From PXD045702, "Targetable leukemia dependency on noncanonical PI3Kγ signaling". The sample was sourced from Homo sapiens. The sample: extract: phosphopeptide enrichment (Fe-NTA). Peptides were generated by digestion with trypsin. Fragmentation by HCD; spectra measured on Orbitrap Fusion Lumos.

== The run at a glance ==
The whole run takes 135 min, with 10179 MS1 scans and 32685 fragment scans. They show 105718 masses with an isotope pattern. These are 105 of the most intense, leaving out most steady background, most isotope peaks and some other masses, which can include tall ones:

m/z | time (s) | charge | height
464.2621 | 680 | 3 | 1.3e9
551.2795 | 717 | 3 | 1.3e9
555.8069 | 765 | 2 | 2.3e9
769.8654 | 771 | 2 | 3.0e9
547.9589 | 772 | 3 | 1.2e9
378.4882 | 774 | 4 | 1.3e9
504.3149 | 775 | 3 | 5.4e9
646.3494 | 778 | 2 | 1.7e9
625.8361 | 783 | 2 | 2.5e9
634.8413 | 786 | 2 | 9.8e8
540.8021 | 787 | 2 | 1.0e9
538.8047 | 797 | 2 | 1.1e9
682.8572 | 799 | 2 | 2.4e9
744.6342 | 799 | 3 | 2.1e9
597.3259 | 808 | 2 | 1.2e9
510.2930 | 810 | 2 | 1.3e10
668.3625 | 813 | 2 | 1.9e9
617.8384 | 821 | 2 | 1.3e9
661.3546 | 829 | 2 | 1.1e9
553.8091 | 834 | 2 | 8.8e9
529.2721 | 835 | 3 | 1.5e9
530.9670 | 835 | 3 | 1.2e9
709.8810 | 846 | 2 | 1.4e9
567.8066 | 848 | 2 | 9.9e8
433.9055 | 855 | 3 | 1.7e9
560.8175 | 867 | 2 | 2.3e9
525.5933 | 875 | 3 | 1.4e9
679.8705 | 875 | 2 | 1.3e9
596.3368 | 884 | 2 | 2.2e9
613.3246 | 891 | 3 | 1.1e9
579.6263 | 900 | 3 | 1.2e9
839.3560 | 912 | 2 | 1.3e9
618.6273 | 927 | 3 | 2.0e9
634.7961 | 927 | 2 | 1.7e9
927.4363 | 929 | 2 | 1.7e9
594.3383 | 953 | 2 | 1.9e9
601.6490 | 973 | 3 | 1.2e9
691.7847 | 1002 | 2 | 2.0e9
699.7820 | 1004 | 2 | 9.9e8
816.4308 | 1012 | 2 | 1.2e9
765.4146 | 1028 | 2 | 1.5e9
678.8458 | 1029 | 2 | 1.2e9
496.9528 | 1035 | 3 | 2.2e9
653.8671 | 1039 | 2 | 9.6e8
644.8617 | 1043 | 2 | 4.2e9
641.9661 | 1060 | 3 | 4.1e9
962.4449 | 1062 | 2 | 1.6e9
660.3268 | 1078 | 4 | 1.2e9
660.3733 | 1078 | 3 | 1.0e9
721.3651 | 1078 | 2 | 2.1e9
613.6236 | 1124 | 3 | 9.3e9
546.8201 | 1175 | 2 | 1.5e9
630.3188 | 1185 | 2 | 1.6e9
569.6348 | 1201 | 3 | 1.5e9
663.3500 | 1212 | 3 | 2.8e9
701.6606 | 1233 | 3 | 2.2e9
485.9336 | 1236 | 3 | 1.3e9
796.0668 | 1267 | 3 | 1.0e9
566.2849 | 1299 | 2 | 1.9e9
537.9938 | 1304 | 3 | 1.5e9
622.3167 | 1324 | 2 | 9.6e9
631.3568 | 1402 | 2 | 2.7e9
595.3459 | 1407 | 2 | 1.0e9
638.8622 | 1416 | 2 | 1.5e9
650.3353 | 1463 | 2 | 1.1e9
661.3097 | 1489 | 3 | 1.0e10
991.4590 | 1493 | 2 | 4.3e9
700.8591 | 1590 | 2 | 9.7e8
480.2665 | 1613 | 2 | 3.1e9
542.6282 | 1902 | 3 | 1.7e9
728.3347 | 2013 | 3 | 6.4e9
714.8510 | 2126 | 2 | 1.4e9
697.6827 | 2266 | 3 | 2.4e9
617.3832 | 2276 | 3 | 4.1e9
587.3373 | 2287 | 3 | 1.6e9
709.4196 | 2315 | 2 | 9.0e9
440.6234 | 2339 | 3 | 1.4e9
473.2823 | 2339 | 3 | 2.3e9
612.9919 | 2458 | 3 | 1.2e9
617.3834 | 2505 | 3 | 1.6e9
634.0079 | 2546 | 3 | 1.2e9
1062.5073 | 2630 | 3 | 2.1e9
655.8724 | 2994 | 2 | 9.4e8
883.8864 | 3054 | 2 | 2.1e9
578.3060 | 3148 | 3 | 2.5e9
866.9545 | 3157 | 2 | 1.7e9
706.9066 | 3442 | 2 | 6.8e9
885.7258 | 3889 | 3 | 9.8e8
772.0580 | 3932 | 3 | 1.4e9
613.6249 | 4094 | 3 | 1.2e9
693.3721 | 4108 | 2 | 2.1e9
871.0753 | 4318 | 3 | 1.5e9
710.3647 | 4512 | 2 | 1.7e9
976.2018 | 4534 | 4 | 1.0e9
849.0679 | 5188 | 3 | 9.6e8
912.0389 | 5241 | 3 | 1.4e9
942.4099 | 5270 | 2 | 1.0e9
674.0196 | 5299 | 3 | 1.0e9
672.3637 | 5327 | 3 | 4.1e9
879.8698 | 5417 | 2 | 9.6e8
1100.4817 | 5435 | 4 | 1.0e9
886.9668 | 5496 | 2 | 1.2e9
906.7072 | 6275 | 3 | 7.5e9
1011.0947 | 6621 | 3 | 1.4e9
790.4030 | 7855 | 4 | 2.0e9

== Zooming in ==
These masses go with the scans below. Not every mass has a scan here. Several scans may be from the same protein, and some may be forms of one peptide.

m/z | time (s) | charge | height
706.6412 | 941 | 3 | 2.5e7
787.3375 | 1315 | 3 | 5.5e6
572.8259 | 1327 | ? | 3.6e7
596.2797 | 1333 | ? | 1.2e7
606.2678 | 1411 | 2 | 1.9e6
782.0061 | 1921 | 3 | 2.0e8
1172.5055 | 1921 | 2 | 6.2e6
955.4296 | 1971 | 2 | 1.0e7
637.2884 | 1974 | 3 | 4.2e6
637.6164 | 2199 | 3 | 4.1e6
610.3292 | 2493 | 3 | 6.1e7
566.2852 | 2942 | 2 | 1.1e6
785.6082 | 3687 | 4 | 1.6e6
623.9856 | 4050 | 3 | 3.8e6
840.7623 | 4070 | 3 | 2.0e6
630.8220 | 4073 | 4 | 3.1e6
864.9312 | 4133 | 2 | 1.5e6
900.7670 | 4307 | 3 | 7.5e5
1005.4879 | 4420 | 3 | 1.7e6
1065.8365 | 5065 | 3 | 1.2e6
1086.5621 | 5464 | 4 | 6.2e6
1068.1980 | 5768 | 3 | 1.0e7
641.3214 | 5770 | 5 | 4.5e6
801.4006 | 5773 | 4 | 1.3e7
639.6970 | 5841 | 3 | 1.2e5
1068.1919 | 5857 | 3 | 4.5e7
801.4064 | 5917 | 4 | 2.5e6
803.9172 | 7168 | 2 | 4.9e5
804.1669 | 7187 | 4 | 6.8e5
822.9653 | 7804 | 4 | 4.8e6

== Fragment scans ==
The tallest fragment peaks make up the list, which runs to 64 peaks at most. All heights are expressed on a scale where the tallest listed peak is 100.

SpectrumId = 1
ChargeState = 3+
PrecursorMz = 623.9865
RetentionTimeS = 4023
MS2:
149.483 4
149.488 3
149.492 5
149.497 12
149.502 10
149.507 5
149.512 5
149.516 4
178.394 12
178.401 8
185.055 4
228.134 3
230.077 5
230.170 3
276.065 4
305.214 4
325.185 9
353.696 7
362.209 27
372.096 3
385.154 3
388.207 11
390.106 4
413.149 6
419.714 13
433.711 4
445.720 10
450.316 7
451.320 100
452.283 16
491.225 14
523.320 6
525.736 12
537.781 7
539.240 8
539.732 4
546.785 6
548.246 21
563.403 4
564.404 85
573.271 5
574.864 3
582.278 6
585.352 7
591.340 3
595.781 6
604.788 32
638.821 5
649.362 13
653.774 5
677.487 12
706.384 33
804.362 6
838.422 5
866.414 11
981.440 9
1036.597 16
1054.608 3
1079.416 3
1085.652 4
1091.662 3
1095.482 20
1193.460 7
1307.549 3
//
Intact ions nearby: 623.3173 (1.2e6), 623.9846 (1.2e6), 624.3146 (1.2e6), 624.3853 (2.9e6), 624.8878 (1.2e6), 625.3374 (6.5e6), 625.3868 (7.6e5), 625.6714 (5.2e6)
Peptide call: (tmtpro)-FAS(ph)GGC(cam)DNLIK(tmtpro) 0.99
Peak identities: y1+ (451.320) | y2+ (564.404) | b5-H3PO4+ (706.384) | b8-H3PO4+ (1095.482) | b1+ (452.283) | b4-H3PO4+ (649.362) | y3+ (677.487) | b6-H3PO4+ (866.414) | b7-H3PO4+ (981.440) | b8+ (1193.460) | b2+ (523.320) | b5+ (804.362) | int(DN) (230.077) | cleaved tag (305.214) | int(C(cam)DN) (390.106) | int(C(cam)D) (276.065) | b7+ (1079.416) | int(NL) (228.134)

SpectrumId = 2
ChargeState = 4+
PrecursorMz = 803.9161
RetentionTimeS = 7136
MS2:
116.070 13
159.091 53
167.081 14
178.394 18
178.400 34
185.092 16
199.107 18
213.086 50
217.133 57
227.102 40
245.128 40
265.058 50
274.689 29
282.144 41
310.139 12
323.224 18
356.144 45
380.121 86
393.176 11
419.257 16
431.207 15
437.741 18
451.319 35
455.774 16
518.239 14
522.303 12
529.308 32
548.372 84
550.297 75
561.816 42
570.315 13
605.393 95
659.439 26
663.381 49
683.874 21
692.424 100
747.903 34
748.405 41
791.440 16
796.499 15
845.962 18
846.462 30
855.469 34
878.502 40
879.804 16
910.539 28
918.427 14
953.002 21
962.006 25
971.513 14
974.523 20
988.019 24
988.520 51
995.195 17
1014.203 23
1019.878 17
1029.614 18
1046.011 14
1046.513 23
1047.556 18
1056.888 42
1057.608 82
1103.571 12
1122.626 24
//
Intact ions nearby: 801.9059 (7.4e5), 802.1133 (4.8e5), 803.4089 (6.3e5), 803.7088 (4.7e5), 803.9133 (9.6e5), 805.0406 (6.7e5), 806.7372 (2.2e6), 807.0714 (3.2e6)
Peptide call: (tmtpro)-QLLHNFPPDQLT(ph)SSGAPFWSGPK(tmtpro) 0.45; alternatively (tmtpro)-QLLHNFPPDQLTS(ph)SGAPFWSGPK(tmtpro) 0.25; alternatively (tmtpro)-QLLHNFPPDQLTSS(ph)GAPFWSGPK(tmtpro) 0.25
The peaks do not settle the modification site.
Peak identities (top candidate): y4+ (692.424) | y3+ (605.393) | y2+ (548.372) | b6+ (1057.608) | imm(W) (159.091) | y7++ (561.816) | b10++ isotope (748.405) | y5+ (878.502) | y1+ (451.319) | b10++ (747.903) | b6++ (529.308) | b12-H3PO4++ isotope (846.462) | y2++ (274.689) | b5+ (910.539) | b3+ (659.439) | y7+ (1122.626) | b16++ isotope (1046.513) | b9++ (683.874) | a6+ (1029.614) | b12-H3PO4++ (845.962) | b5++ (455.774) | b4+ (796.499) | int(PFW) (431.207) | b16++ (1046.011) | int(PFWS) (518.239) | int(PPD) (310.139)

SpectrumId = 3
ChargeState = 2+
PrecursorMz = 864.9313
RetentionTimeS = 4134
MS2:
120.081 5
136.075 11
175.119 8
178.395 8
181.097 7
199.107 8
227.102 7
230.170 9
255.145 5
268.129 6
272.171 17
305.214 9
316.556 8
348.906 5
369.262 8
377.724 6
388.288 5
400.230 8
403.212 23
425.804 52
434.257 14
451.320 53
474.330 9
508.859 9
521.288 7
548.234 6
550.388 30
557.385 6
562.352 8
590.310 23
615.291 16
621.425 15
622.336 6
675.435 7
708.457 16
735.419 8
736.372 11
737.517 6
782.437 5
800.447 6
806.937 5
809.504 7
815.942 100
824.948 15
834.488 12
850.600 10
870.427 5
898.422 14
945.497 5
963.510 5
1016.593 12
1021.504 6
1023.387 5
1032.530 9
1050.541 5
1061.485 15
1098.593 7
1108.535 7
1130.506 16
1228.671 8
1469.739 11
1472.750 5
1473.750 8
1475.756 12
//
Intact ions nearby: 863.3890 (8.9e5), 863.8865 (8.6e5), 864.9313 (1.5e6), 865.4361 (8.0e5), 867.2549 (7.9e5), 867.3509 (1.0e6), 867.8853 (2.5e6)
Peptide call: (tmtpro)-STELVLS(ph)PDMPR 0.98
Peak identities: precursor-H3PO4++ (815.942) | y3+ (403.212) | y2+ (272.171) | y5+ (615.291) | b7-H3PO4+ (1016.593) | b5+ (834.488) | cleaved tag (305.214) | y1+ (175.119) | b9-H3PO4+ (1228.671) | b4+ (735.419) | b3+ (622.336) | y2-NH3+ (255.145)

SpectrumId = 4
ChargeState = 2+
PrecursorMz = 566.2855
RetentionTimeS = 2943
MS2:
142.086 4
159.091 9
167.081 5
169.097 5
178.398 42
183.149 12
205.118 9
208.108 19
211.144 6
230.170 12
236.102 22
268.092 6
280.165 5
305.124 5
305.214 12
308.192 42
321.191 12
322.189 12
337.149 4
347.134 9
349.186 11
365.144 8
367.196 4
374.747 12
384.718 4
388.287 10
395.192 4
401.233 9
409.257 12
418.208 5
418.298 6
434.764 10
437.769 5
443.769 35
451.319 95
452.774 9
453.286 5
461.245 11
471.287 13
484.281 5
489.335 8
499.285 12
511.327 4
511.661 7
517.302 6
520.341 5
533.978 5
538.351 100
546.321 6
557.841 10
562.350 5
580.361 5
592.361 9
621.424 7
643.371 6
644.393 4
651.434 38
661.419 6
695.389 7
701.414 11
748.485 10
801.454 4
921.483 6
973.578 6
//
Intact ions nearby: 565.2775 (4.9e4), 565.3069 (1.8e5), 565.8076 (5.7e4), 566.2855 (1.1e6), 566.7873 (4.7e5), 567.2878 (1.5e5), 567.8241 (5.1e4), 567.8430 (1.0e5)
Peptide call: (ac)-SSS(ph)PLSK(tmtpro) 0.95
Peak identities: y2+ (538.351) | y1+ (451.319) | y3+ (651.434) | y4++ (374.747) | y5-H3PO4++ (409.257) | cleaved tag (305.214) | y4+ (748.485) | y6-H3PO4++ (452.774) | y2-H2O+ (520.341)

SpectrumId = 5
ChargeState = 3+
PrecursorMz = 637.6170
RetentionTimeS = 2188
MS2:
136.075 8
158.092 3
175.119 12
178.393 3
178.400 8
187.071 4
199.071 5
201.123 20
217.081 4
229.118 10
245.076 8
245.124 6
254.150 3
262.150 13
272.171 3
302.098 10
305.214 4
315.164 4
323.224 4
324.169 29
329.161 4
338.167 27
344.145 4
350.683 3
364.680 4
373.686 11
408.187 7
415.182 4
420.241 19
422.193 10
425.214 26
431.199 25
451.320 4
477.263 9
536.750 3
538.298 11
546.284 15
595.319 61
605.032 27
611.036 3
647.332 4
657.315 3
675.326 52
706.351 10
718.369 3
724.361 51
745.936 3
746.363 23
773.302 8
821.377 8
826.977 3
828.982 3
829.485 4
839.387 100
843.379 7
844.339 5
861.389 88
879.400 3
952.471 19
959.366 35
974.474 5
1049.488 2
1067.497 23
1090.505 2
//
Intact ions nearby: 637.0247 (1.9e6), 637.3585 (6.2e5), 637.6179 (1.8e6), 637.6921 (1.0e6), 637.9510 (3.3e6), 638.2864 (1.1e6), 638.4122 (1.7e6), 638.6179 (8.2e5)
Peptide call: (tmtpro)-N(deam)GS(ph)EADIDEGLYSR 0.90
Peak identities: y7+ (839.387) | b6-H3PO4+ (861.389) | y5+ (595.319) | b4-H3PO4+ (675.326) | y6+ (724.361) | b6+ (959.366) | y3+ (425.214) | b5-H3PO4+ (746.363) | y9+ (1067.497) | int(DI-CO) (201.123) | b1+ (420.241) | y8+ (952.471) | b3-H3PO4+ (546.284) | y2+ (262.150) | y1+ (175.119) | y4+ (538.298) | y6-H2O+ (706.351) | int(DEG) (302.098) | int(DI) (229.118) | b2+ (477.263) | int(DE) (245.076) | b4+ (773.302) | y7-H2O+ (821.377) | imm(Y) (136.075) | y3-NH3+ (408.187) | y2-NH3+ (245.124) | b5+ (844.339) | b7-H3PO4+ (974.474) | int(ADID) (415.182) | cleaved tag (305.214) | int(AD) (187.071) | int(DE-CO) (217.081) | int(DID) (344.145) | y1-NH3+ (158.092) | y9-H2O+ (1049.488)

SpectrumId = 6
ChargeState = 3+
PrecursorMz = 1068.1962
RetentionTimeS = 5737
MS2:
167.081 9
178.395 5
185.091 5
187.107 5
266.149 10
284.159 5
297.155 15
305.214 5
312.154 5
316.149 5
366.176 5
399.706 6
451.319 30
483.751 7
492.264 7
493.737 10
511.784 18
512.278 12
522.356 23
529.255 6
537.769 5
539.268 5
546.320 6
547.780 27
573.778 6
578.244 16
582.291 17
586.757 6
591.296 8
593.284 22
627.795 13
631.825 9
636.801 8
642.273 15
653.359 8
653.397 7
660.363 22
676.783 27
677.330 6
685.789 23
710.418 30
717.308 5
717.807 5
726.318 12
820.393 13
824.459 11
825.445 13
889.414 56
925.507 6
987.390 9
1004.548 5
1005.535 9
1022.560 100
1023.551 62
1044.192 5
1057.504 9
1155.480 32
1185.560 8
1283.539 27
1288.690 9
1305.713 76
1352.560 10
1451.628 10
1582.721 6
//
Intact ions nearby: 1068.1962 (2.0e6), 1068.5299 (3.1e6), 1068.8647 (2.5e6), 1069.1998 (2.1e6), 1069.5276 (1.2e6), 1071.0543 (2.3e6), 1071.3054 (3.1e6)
Peptide call: (tmtpro)-PGSNC(cam)S(ph)PAQSVLSEVPSVPTNGMAK(tmtpro) 0.99
Peak identities: y7+ (1022.560) | y10+ (1305.713) | b6-H3PO4+ (889.414) | b8+ (1155.480) | y4+ (710.418) | y1+ (451.319) | b9+ (1283.539) | y2+ (522.356) | b4+ (660.363) | y7++ (511.784) | int(PAQ) (297.155) | b5+ (820.393) | y5+ (824.459) | int(VPS-H2O) (266.149) | b10-H2O+ (1352.560) | b11-H2O+ (1451.628) | y7-NH3+ (1005.535) | b6+ (987.390) | b8-H3PO4+ (1057.504) | int(PS-H2O) (167.081) | y10-NH3+ (1288.690) | b9-H3PO4+ (1185.560) | y10++ (653.359) | y3+ (653.397) | b3+ (546.320) | b12+ (1582.721) | y6+ (925.507) | cleaved tag (305.214) | int(VPS) (284.159) | y7-H2O+ (1004.548) | int(SV) (187.107) | int(PS) (185.091) | int(SEV) (316.149)

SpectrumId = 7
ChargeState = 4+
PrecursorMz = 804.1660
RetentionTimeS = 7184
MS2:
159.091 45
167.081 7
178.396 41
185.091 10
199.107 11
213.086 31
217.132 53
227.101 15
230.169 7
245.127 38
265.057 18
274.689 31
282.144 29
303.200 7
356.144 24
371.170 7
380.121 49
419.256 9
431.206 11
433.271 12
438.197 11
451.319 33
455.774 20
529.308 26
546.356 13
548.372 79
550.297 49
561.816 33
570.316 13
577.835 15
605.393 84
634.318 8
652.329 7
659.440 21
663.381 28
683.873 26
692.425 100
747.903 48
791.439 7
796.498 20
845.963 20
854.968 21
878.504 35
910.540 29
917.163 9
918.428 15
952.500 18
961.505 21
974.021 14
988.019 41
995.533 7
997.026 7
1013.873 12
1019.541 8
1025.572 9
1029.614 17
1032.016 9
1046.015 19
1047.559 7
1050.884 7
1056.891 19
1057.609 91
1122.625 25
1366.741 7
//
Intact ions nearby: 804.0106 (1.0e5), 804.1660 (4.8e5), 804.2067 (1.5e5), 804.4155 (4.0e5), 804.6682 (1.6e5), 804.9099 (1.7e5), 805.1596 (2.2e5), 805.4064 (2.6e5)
Peptide call: (tmtpro)-QLLHNFPPDQLTS(ph)SGAPFWSGPK(tmtpro) isolated at M+1 0.40; alternatively (tmtpro)-QLLHNFPPDQLTSS(ph)GAPFWSGPK(tmtpro) isolated at M+1 0.40; alternatively (tmtpro)-QLLHNFPPDQLT(ph)SSGAPFWSGPK(tmtpro) isolated at M+1 0.15
The peaks do not settle the modification site.
Peak identities (top candidate): y4+ (692.425) | b6+ (1057.609) | y3+ (605.393) | y2+ (548.372) | int(FP-CO) (217.132) | b10++ (747.903) | imm(W) (159.091) | int(FP) (245.127) | y5+ (878.504) | y1+ (451.319) | y7++ (561.816) | int(PD) (213.086) | y2++ (274.689) | b5+ (910.540) | b6++ (529.308) | b9++ (683.873) | y7+ (1122.625) | b12++ (854.968) | b15-H3PO4++ (961.505) | b3+ (659.440) | b12-H2O++ (845.963) | b4+ (796.498) | b5++ (455.774) | b16++ (1046.015) | a6+ (1029.614) | b7++ (577.835) | b2+ (546.356) | b1+ (433.271) | int(PPDQ) (438.197) | int(PFW) (431.206) | int(PD-CO) (185.091) | y6+ (1025.572) | b9+ (1366.741) | b16-H3PO4++ (997.026) | y3++ (303.200) | int(PPDQLT) (652.329)

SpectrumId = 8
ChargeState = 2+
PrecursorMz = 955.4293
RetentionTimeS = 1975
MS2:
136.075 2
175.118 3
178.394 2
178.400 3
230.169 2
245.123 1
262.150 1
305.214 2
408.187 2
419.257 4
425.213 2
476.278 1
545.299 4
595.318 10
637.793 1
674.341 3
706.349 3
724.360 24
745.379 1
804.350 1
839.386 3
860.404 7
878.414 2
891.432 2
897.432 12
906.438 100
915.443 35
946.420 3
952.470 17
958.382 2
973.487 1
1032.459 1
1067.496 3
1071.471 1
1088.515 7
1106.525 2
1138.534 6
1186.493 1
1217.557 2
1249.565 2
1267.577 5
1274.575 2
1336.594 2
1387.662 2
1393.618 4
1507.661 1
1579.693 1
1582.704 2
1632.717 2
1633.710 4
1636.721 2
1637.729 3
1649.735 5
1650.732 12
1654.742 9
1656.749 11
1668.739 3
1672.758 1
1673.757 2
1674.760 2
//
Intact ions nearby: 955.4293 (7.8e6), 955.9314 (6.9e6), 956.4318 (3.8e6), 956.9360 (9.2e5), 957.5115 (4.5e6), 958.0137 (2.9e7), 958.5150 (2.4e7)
Compared with scan 5, the neutral mass is about 0.99 Da lighter. Recurring here: scan 5's y1+, y2+, y3+, y5+, y6+, y7+, y8+ and y9+. Shifted by that mass: that scan's b1+ to 419.257, b2+ to 476.278, b6+ to 958.382.
Peptide call: (tmtpro)-NGS(ph)EADIDEGLYSR 0.99
Peak identities: precursor-H3PO4++ (906.438) | y6+ (724.360) | y8+ (952.470) | y5+ (595.318) | b6-H3PO4+ (860.404) | b8-H3PO4+ (1088.515) | y10+ (1138.534) | y11+ (1267.577) | b1+ (419.257) | y13-H3PO4+ (1393.618) | b3-H3PO4+ (545.299) | y9+ (1067.496) | y7+ (839.386) | y6-H2O+ (706.349) | y1+ (175.118) | b4-H3PO4+ (674.341) | precursor-H2O++ (946.420) | b9-H3PO4+ (1217.557) | b10-H3PO4+ (1274.575) | b11-H3PO4+ (1387.662) | cleaved tag (305.214) | y11-H2O+ (1249.565) | y12-H3PO4+ (1336.594) | b6+ (958.382) | imm(Y) (136.075) | y3+ (425.213) | y3-NH3+ (408.187) | y2+ (262.150) | b7-H3PO4+ (973.487) | b5-H3PO4+ (745.379) | b2+ (476.278) | b7+ (1071.471) | y2-NH3+ (245.123) | b8+ (1186.493)

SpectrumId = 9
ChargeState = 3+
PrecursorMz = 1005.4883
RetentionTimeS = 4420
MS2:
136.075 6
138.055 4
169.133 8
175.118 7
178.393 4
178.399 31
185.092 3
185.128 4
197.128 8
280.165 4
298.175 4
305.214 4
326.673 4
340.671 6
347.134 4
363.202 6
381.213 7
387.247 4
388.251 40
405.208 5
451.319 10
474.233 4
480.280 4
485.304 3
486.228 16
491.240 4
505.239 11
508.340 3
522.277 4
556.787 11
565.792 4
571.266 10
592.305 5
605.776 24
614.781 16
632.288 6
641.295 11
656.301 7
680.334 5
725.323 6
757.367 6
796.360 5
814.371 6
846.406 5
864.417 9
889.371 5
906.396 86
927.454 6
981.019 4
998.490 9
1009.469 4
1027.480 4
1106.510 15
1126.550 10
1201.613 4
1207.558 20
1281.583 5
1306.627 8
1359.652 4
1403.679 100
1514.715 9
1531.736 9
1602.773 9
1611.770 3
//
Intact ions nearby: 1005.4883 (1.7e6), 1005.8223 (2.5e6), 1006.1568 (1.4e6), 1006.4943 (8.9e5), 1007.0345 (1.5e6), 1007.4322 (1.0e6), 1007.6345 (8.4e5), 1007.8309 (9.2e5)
Peptide call: (tmtpro)-T(ph)PPPSYNSALAQPVTTVPSMGETER 0.99
Peak identities: y13+ (1403.679) | y8+ (906.396) | y11+ (1207.558) | b1+ (486.228) | y10+ (1106.510) | y14+ (1531.736) | y15+ (1602.773) | b5+ (864.417) | y14-NH3+ (1514.715) | y12+ (1306.627) | int(PV-CO) (169.133) | int(PV) (197.128) | y1+ (175.118) | int(PPPSYN) (656.301) | y14-H2O++ (757.367) | imm(Y) (136.075) | y8-NH3+ (889.371) | b9-H2O+ (1281.583) | b3+ (680.334) | y3+ (405.208) | b5-H2O+ (846.406) | b6-H2O+ (1009.469) | int(PVT-H2O) (280.165) | b6+ (1027.480) | int(AL) (185.128) | b9-H3PO4+ (1201.613) | int(PVT) (298.175) | cleaved tag (305.214) | b12+ (1611.770) | b2-H3PO4+ (485.304) | int(PS) (185.092)

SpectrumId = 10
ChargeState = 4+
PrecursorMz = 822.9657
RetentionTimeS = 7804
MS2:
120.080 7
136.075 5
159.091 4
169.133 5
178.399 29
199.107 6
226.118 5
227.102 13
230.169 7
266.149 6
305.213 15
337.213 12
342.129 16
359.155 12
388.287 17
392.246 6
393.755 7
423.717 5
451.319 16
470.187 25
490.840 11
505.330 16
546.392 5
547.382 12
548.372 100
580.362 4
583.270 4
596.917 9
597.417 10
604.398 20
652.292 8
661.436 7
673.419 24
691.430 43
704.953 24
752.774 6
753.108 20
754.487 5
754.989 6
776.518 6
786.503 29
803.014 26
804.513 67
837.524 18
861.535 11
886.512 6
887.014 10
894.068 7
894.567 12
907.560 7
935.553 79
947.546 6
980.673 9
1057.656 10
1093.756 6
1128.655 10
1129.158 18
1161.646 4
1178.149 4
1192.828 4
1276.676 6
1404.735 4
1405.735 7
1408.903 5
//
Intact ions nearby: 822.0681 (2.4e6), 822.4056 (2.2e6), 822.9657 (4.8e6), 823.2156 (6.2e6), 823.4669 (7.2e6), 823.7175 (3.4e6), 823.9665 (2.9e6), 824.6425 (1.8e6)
Peptide call: (tmtpro)-SIVSLMPEDQIS(ph)PVSEVLK(tmtpro)PK(tmtpro) 0.99
Peak identities: y2+ (548.372) | b6+ (935.553) | b5+ (804.513) | b4+ (691.430) | b5-H2O+ (786.503) | y9++ (803.014) | int(PEDQ) (470.187) | b4-H2O+ (673.419) | y7++ (704.953) | b3+ (604.398) | y10-H3PO4++ (837.524) | y15-H3PO4++ isotope (1129.158) | y1+ (451.319) | b2+ (505.330) | int(PED) (342.129) | cleaved tag (305.213) | int(PE) (227.102) | y4++ (547.382) | y11-H3PO4++ isotope (894.567) | y3++ (490.840) | y15-H3PO4++ (1128.655) | y5++ isotope (597.417) | y10++ isotope (887.014) | y3+ (980.673) | y5++ (596.917) | y6++ (661.436) | a6+ (907.560) | b10+ isotope (1405.735) | y11-H3PO4++ (894.068) | y8++ isotope (754.989) | a5+ (776.518) | int(PE-CO) (199.107) | b9+ (1276.676) | y10++ (886.512) | y4+ (1093.756) | b1+ (392.246) | int(LK(tmtpro)) (546.392) | y8++ (754.487) | y7+ (1408.903) | y5+ (1192.828) | b8+ (1161.646) | b10+ (1404.735) | int(PEDQI) (583.270)

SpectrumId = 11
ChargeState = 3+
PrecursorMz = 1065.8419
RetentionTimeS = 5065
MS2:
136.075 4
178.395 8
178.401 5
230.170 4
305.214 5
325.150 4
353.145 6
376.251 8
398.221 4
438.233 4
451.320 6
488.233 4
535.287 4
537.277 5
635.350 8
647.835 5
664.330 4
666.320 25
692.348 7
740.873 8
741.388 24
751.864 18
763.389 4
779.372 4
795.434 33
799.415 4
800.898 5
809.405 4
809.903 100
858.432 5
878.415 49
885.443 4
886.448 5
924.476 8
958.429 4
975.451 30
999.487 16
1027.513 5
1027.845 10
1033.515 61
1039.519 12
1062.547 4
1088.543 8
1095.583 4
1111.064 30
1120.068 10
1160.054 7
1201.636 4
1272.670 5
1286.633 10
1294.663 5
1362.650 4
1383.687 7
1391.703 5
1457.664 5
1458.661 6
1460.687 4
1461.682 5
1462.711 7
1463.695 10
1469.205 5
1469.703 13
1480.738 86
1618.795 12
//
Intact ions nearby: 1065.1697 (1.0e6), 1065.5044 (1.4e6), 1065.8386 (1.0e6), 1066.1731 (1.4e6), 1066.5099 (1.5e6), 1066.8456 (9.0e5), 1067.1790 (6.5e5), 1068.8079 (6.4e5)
Peptide call: (tmtpro)-MQAYSNPGYSSFPS(ph)PTGLEPSC(cam)K(tmtpro) isolated at M+2 0.35; alternatively (tmtpro)-MQAYSNPGYS(ph)SFPSPTGLEPSC(cam)K(tmtpro) isolated at M+2 0.05; alternatively (tmtpro)-MQAYSNPGYSS(ph)FPSPTGLEPSC(cam)K(tmtpro) isolated at M+2 0.05; alternatively (tmtpro)-MQAYSNPGY(ph)SSFPSPTGLEPSC(cam)K(tmtpro) isolated at M+2 0.05
The peaks do not settle the modification site.
Peak identities (top candidate): y4+ (795.434) | b6+ (999.487) | y5+ (924.476) | b3+ (635.350) | y1+ (451.320) | b5+ isotope (886.448) | cleaved tag (305.214) | imm(Y) (136.075) | y4++ (398.221) | b5+ (885.443)

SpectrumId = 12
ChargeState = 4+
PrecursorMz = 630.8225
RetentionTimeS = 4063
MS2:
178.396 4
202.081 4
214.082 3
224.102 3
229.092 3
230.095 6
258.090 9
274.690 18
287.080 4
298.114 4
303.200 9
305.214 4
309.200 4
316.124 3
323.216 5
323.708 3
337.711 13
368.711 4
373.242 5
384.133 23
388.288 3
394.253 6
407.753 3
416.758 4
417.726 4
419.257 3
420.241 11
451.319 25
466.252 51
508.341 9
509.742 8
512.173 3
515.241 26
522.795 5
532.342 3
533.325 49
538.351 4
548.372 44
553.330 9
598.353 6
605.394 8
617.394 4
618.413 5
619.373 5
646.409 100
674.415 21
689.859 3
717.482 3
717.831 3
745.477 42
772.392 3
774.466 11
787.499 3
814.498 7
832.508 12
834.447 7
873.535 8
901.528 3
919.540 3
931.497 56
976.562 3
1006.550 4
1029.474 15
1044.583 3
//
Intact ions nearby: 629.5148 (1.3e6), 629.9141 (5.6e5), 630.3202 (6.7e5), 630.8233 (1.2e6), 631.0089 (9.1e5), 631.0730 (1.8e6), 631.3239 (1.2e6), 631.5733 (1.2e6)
Peptide call: (tmtpro)-DLLVSSGSNNSLPC(cam)GS(ph)PK(tmtpro) 0.99
Peak identities: b3+ (646.409) | y6-H3PO4+ (931.497) | y6-H3PO4++ (466.252) | b2+ (533.325) | y2+ (548.372) | b4+ (745.477) | y6++ (515.241) | y1+ (451.319) | y4-H3PO4+ (674.415) | y2++ (274.690) | y6+ (1029.474) | y4-H3PO4++ (337.711) | b5+ (832.508) | b1+ (420.241) | int(PC(cam)) (258.090) | y5-H3PO4+ (834.447) | b5-H2O+ (814.498) | int(PC(cam)-CO) (230.095) | y7-H3PO4++ (522.795) | a3+ (618.413) | y3-H3PO4++ (309.200) | int(SNN-H2O) (298.114) | cleaved tag (305.214) | y3-H3PO4+ (617.394) | y5-H3PO4++ (417.726) | int(SN) (202.081) | b6+ (919.540) | b7+ (976.562) | int(SNN) (316.124) | y7-H3PO4+ (1044.583) | a4+ (717.482) | int(NN) (229.092) | y4+ (772.392) | b6-H2O+ (901.528)

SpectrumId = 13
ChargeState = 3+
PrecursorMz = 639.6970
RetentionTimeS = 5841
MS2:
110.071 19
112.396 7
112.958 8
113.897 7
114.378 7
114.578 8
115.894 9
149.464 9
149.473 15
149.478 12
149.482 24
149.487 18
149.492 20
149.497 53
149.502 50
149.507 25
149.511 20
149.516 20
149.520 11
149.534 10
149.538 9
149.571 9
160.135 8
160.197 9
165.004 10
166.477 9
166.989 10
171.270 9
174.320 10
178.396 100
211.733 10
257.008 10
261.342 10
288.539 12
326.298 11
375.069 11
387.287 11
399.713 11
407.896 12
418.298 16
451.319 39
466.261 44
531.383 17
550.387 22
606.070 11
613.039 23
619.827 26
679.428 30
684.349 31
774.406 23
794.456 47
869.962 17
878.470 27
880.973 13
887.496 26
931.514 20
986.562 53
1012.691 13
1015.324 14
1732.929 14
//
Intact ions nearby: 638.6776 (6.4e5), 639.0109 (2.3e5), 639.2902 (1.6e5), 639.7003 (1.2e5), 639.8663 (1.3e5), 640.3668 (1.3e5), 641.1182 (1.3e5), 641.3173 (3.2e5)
Peptide call: (tmtpro)-IIY(ph)IVHDEVK(tmtpro) 0.99
Peak identities: b5+ (986.562) | y4+ (794.456) | y5++ (466.261) | y1+ (451.319) | b8++ (684.349) | y3+ (679.428) | b4+ (887.496) | b7++ (619.827) | b3+ (774.406) | y2+ (550.387) | y5+ (931.514) | imm(H) (110.071) | b2+ (531.383) | b1+ (418.298)

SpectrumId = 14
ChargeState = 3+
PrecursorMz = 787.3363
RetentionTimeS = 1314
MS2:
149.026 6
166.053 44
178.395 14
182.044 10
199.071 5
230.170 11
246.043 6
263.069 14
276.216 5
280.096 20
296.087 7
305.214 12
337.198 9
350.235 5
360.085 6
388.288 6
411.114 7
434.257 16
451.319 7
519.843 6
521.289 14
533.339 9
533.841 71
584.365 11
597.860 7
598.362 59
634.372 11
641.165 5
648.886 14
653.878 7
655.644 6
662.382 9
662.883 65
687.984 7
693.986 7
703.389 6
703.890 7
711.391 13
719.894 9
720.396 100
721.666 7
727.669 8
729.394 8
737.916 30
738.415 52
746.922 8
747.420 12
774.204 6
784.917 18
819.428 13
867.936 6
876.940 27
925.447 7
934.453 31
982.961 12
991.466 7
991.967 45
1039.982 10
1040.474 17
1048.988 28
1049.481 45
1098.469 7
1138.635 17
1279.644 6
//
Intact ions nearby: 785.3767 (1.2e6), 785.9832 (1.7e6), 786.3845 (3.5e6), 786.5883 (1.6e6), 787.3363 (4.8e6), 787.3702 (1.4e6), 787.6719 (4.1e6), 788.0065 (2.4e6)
Peptide call: (tmtpro)-ESLK(tmtpro)EEDES(ph)DDDNM(ox) 0.99
Peak identities: b7++ (720.396) | b4++ (533.841) | b6++ (662.883) | b5++ (598.362) | b13-H3PO4++ isotope (1049.481) | b12-H3PO4++ (991.967) | y1+ (166.053) | b11-H3PO4++ (934.453) | b13-H3PO4++ (1048.988) | b10-H3PO4++ (876.940) | y2+ (280.096) | b8++ (784.917) | b1+ (434.257) | b2+ (521.289) | y2-NH3+ (263.069) | b7-H2O++ (711.391) | b9-H3PO4++ (819.428) | cleaved tag (305.214) | b3+ (634.372) | b6-H2O++ (653.878)

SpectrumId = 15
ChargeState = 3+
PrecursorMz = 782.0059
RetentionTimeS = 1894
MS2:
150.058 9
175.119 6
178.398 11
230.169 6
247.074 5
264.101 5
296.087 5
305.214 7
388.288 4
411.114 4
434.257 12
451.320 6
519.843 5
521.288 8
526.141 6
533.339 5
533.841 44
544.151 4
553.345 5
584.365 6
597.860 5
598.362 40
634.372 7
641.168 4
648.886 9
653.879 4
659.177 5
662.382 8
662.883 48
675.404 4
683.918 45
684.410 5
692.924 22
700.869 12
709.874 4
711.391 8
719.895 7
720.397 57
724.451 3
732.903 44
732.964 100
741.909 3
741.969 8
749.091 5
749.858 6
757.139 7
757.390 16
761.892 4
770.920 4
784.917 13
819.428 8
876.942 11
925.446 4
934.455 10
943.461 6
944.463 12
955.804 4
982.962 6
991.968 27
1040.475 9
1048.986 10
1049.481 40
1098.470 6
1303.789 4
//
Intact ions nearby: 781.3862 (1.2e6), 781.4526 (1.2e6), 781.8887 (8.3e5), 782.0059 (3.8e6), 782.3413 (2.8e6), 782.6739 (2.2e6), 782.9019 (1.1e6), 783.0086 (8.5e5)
Against scan 14, this peptide measures about 15.99 Da lighter. The peaks in common include that scan's b1+, b2+, b3+, b4++, b5++, b6++, b7++ and b8++. Moved by the same mass: that scan's y1+ to 150.058, y2+ to 264.101.
Peptide call: (tmtpro)-ESLK(tmtpro)EEDES(ph)DDDNM 0.99
Peak identities: b7++ (720.397) | b6++ (662.883) | b4++ (533.841) | b5++ (598.362) | b12-H3PO4++ (991.968) | b8++ (784.917) | b1+ (434.257) | b10-H3PO4++ (876.942) | b11-H3PO4++ (934.455) | b13-H3PO4++ (1048.986) | y1+ (150.058) | b2+ (521.288) | b7-H2O++ (711.391) | b9-H3PO4++ (819.428) | b3+ (634.372) | cleaved tag (305.214) | y2-NH3+ (247.074) | y2+ (264.101) | b6-H2O++ (653.879)

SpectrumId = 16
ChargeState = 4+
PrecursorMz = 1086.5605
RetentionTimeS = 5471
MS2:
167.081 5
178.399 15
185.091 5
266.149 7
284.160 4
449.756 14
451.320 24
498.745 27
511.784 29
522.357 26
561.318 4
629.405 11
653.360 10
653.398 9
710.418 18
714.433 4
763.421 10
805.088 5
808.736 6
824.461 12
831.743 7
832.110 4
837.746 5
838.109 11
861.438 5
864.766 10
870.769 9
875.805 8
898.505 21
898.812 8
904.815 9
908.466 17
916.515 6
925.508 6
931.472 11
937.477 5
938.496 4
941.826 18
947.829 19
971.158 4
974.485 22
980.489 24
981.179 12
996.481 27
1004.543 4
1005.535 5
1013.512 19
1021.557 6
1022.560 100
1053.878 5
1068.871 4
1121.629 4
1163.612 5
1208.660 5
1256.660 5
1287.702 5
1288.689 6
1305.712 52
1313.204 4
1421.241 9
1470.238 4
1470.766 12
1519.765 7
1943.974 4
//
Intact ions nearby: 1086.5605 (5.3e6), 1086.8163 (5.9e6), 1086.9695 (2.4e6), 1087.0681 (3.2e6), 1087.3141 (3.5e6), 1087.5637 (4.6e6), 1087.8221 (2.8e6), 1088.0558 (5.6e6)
Compared with scan 6, the neutral mass is about 1140.65 Da heavier. The peaks in common include that scan's y3+, y4+, y5+, y6+, y7+, y7++, y10+ and y10++.
Peptide call: (tmtpro)-RVS(ph)GPDPK(tmtpro)PGSNC(cam)SPAQSVLSEVPSVPTNGMAK(tmtpro) 0.99
Peak identities: y7+ (1022.560) | y10+ (1305.712) | y7++ (511.784) | b6++ (498.745) | b6+ (996.481) | y2+ (522.357) | y1+ (451.320) | b22+++ (980.489) | b6-H3PO4+ (898.505) | b23+++ (1013.512) | y4+ (710.418) | b20+++ (908.466) | b6-H3PO4++ (449.756) | y5+ (824.461) | b23-H3PO4++ (1470.766) | b3-H3PO4+ (629.405) | y10++ (653.360) | b8++ (763.421) | b19+++ (870.769) | b22-H3PO4++ (1421.241) | y3+ (653.398) | b23++ (1519.765) | int(VPS-H2O) (266.149) | y10-NH3+ (1288.689) | y6+ (925.508) | b17+++ (808.736) | y7-NH3+ (1005.535) | b18+++ (837.746) | int(SP-H2O) (167.081) | b19-H3PO4++ (1256.660) | b21+++ (937.477) | b17-H3PO4++ (1163.612) | y10-H2O+ (1287.702) | int(SP) (185.091) | y9+ (1208.660) | b20-H3PO4++ (1313.204) | b8-H3PO4++ (714.433) | int(VPS) (284.160) | b22++ (1470.238) | y7-H2O+ (1004.543) | y8+ (1121.629) | y8++ (561.318)

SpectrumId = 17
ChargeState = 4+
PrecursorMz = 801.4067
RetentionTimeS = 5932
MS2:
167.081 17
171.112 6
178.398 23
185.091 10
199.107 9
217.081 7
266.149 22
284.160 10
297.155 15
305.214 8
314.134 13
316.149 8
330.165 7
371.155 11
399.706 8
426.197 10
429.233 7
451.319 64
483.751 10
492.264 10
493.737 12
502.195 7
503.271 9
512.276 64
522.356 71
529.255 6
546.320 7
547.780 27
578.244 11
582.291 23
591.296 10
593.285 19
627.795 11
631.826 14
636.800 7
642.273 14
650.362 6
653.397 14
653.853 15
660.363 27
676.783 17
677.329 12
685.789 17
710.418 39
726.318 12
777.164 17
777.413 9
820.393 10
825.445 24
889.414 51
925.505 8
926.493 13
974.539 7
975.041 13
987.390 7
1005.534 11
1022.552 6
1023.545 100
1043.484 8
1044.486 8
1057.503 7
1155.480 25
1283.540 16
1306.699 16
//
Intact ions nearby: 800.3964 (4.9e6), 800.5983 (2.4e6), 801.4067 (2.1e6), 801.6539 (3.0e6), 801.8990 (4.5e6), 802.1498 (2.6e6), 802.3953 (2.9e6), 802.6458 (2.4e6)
The same neutral mass as scan 6, in a different charge state, but 3 min later. Recurring here: that scan's b8+, b9+, y1+, y2+, y3+, y4+, y6+ and y7+.
Peptide call: (tmtpro)-PGSNC(cam)S(ph)PAQSVLSEVPSVPTNGMAK(tmtpro) 0.90
Peak identities: y2+ (522.356) | y1+ (451.319) | b6-H3PO4+ (889.414) | y4+ (710.418) | b4+ (660.363) | b8+ (1155.480) | int(VPS-H2O) (266.149) | b9+ (1283.540) | int(PAQ) (297.155) | y3+ (653.397) | y7-NH3+ (1005.534) | b5+ (820.393) | int(VPS) (284.160) | y7-NH3++ (503.271) | y6+ (925.505) | int(SEV) (316.149) | cleaved tag (305.214) | b6+ (987.390) | int(VLSE) (429.233) | b8-H3PO4+ (1057.503) | b3+ (546.320) | int(LSE) (330.165) | y7+ (1022.552)

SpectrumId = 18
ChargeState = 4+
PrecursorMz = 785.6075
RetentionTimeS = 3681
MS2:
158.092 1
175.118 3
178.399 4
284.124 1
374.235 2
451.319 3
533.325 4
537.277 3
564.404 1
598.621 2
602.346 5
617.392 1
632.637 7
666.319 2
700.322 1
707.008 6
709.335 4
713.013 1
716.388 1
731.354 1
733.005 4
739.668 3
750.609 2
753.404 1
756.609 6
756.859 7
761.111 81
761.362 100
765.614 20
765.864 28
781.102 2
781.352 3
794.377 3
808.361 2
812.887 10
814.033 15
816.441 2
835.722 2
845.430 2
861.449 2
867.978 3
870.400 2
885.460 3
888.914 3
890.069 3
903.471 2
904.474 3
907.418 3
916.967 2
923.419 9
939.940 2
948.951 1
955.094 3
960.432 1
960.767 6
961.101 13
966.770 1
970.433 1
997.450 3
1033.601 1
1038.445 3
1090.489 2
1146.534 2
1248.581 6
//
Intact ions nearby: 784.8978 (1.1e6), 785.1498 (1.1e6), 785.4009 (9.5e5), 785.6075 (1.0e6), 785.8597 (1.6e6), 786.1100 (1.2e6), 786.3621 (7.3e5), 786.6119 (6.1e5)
Peptide call: (tmtpro)-S(ph)LDNEWDRDYGRPLDEQESQFR 0.99
Peak identities: precursor-H3PO4++++ isotope (761.362) | precursor-H3PO4++++ (761.111) | y19+++ (814.033) | y13++ (812.887) | y7+ (923.419) | y15+++ (632.637) | y10+ (1248.581) | b3-H3PO4+ (602.346) | y17+++ (733.005) | b9-H3PO4++ (709.335) | y1+ (175.118) | y21+++ (890.069) | y4+ (537.277) | y16-NH3++ (997.450) | y6+ (794.377) | b15+++ (739.668) | precursor-NH3++++ (781.352) | y8+ (1038.445) | precursor-H2O++++ (781.102) | y17-NH3++ (1090.489) | y14++ (870.400) | y15-NH3++ (939.940) | b5-H3PO4+ (845.430) | b7-H3PO4+ (1146.534) | y5+ (666.319) | b4-H3PO4+ (716.388) | b3+ (700.322) | y1-NH3+ (158.092) | y12++ (731.354)

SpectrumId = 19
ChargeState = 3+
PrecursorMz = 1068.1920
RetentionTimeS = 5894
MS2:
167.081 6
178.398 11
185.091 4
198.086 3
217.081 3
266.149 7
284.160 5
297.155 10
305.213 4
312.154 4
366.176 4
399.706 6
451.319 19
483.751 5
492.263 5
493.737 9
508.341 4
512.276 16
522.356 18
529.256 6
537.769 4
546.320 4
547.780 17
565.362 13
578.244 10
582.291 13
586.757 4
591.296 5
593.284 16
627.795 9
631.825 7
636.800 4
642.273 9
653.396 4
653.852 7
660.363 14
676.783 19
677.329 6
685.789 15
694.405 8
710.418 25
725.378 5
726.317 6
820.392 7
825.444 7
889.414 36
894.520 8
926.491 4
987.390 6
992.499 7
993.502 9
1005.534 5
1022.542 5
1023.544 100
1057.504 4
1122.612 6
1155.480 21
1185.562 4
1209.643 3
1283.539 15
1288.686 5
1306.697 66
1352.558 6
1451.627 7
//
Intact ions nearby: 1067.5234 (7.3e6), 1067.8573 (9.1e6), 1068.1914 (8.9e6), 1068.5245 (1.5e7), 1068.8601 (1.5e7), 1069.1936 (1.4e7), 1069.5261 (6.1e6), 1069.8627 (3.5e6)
Same precursor as scan 6, but 3 min later. Recurring here: that scan's b5+, b6+, b8+, b9+, y1+, y2+, y3+ and y4+.
Peptide call: (tmtpro)-PGSNC(cam)S(ph)PAQSVLSEVPSVPTNGMAK(tmtpro) 0.90
Peak identities: b6-H3PO4+ (889.414) | y4+ (710.418) | b8+ (1155.480) | y1+ (451.319) | y2+ (522.356) | b9+ (1283.539) | b4+ (660.363) | int(PAQ) (297.155) | b5+ (820.392) | b11-H2O+ (1451.627) | int(VPS-H2O) (266.149) | b6+ (987.390) | b10-H2O+ (1352.558) | y10-NH3+ (1288.686) | y7-NH3+ (1005.534) | int(VPS) (284.160) | b3+ (546.320) | y3+ (653.396) | b9-H3PO4+ (1185.562) | b8-H3PO4+ (1057.504) | cleaved tag (305.213)

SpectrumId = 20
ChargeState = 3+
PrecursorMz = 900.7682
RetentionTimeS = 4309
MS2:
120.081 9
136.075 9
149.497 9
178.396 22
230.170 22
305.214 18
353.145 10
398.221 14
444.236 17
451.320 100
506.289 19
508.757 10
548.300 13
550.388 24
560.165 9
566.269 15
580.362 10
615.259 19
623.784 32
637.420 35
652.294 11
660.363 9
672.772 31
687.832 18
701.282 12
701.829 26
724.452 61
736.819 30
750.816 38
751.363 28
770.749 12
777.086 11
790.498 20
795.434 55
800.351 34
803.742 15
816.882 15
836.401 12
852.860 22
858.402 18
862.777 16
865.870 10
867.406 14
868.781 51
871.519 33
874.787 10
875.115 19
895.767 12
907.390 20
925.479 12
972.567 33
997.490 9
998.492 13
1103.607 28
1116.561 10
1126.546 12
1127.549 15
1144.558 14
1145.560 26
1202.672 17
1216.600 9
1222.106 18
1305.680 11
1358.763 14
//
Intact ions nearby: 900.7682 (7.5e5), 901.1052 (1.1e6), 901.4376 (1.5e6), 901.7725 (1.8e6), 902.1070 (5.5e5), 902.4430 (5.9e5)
Peptide call: (tmtpro)-SNPGYSSFPS(ph)PTGLEPSC(cam)K(tmtpro) 0.70; alternatively (tmtpro)-SNPGYSSFPSPT(ph)GLEPSC(cam)K(tmtpro) 0.10
The peaks do not settle the modification site.
Peak identities (top candidate): y1+ (451.320) | y4+ (795.434) | b2+ (506.289) | cleaved tag (305.214) | b8-H2O+ isotope (1127.549) | b8+ (1144.558) | y4++ (398.221) | b8-H2O+ (1126.546) | a8+ (1116.561) | imm(F) (120.081) | imm(Y) (136.075) | b7+ (997.490) | b4+ (660.363)

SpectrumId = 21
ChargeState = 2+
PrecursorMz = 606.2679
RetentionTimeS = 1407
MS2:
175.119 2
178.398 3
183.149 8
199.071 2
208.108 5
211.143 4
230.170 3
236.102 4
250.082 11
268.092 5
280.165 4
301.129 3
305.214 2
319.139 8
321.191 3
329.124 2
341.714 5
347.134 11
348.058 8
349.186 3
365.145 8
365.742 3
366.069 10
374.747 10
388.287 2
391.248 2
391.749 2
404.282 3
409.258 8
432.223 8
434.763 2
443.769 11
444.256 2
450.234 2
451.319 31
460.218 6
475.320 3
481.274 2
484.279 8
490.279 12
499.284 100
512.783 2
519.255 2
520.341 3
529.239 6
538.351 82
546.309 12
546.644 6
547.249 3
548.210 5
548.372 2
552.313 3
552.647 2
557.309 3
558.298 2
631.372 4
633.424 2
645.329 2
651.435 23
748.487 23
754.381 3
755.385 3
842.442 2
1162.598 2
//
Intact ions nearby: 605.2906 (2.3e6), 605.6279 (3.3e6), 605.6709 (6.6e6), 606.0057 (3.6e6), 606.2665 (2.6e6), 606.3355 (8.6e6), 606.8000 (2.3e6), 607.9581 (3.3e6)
Against scan 4, the neutral mass is about 79.96 Da heavier. Recurring here: that scan's y1+, y2+, y3+, y4+ and y4++.
Peptide call: (ac)-SS(ph)S(ph)PLSK(tmtpro) 0.60; alternatively (ac)-S(ph)SS(ph)PLSK(tmtpro) 0.40
The peaks do not settle the modification site.
Peak identities (top candidate): y2+ (538.351) | y1+ (451.319) | y4+ (748.487) | y3+ (651.435) | y4++ (374.747) | b3-H3PO4+ (366.069) | y5-H3PO4++ (409.258) | y2-H2O+ (520.341) | y4-H2O++ (365.742) | cleaved tag (305.214) | b2-H3PO4+ (199.071) | y3-H2O+ (633.424)

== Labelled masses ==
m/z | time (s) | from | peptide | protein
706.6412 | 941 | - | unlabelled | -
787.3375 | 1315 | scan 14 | (tmtpro)-ESLK(tmtpro)EEDES(ph)DDDNM(ox) | PSMA3
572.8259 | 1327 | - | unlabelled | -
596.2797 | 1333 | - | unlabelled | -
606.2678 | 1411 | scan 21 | (ac)-SS(ph)S(ph)PLSK(tmtpro) (site uncertain) | UBA1 (or a close relative)
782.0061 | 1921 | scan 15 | (tmtpro)-ESLK(tmtpro)EEDES(ph)DDDNM | PSMA3
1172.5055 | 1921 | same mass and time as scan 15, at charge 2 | (tmtpro)-ESLK(tmtpro)EEDES(ph)DDDNM | PSMA3
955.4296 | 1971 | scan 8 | (tmtpro)-NGS(ph)EADIDEGLYSR | UBA1
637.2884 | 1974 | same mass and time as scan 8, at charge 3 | (tmtpro)-NGS(ph)EADIDEGLYSR | UBA1
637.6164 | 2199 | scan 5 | (tmtpro)-N(deam)GS(ph)EADIDEGLYSR | UBA1
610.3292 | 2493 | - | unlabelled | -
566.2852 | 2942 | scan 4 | (ac)-SSS(ph)PLSK(tmtpro) | UBA1 (or a close relative)
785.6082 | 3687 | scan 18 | (tmtpro)-S(ph)LDNEWDRDYGRPLDEQESQFR | YLPM1
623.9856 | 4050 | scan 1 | (tmtpro)-FAS(ph)GGC(cam)DNLIK(tmtpro) | SEC13
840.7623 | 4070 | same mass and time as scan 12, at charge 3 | (tmtpro)-DLLVSSGSNNSLPC(cam)GS(ph)PK(tmtpro) | PRR14L
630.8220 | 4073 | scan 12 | (tmtpro)-DLLVSSGSNNSLPC(cam)GS(ph)PK(tmtpro) | PRR14L
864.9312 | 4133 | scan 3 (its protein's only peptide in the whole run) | (tmtpro)-STELVLS(ph)PDMPR | RB1CC1 (rests on one peptide)
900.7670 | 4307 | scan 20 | (tmtpro)-SNPGYSSFPS(ph)PTGLEPSC(cam)K(tmtpro) (uncertain) | RFFL, if the peptide is right
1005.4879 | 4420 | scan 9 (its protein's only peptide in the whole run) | (tmtpro)-T(ph)PPPSYNSALAQPVTTVPSMGETER | UVRAG (rests on one peptide)
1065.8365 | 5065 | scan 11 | (tmtpro)-MQAYSNPGYSSFPS(ph)PTGLEPSC(cam)K(tmtpro) isolated at M+2 (only a guess) | RFFL, if the peptide is right
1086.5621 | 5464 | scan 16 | (tmtpro)-RVS(ph)GPDPK(tmtpro)PGSNC(cam)SPAQSVLSEVPSVPTNGMAK(tmtpro) | UBA1
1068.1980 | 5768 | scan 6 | (tmtpro)-PGSNC(cam)S(ph)PAQSVLSEVPSVPTNGMAK(tmtpro) | UBA1
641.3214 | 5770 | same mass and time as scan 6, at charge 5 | (tmtpro)-PGSNC(cam)S(ph)PAQSVLSEVPSVPTNGMAK(tmtpro) | UBA1
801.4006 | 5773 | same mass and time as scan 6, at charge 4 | (tmtpro)-PGSNC(cam)S(ph)PAQSVLSEVPSVPTNGMAK(tmtpro) | UBA1
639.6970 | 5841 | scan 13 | (tmtpro)-IIY(ph)IVHDEVK(tmtpro) | PSMA3
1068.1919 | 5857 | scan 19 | (tmtpro)-PGSNC(cam)S(ph)PAQSVLSEVPSVPTNGMAK(tmtpro) | UBA1
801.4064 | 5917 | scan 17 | (tmtpro)-PGSNC(cam)S(ph)PAQSVLSEVPSVPTNGMAK(tmtpro) | UBA1
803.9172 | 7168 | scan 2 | (tmtpro)-QLLHNFPPDQLT(ph)SSGAPFWSGPK(tmtpro) (site uncertain) | UBA1
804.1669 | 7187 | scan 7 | (tmtpro)-QLLHNFPPDQLTS(ph)SGAPFWSGPK(tmtpro) isolated at M+1 (site uncertain) | UBA1
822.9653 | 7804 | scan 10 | (tmtpro)-SIVSLMPEDQIS(ph)PVSEVLK(tmtpro)PK(tmtpro) | PRR14L

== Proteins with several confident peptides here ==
- Scans 2, 4, 5, 6, 7, 8, 16, 17, 19 and 21: 5 peptides of Ubiquitin-like modifier-activating enzyme 1 (UBA1, P22314). These scans cover residues 2-8, 11-57 and 724-746 of its 1058 residues. 1 of the peptides could also come from a close relative.
- Scans 10 and 12: 2 peptides of Protein PRR14L (PRR14L, Q5THK1). These scans cover residues 571-591 and 1014-1031 of its 2151 residues.
- Scans 13, 14 and 15: 2 peptides of Proteasome subunit alpha type-3 (PSMA3, P25788). These scans cover residues 197-206 and 242-255 of its 255 residues.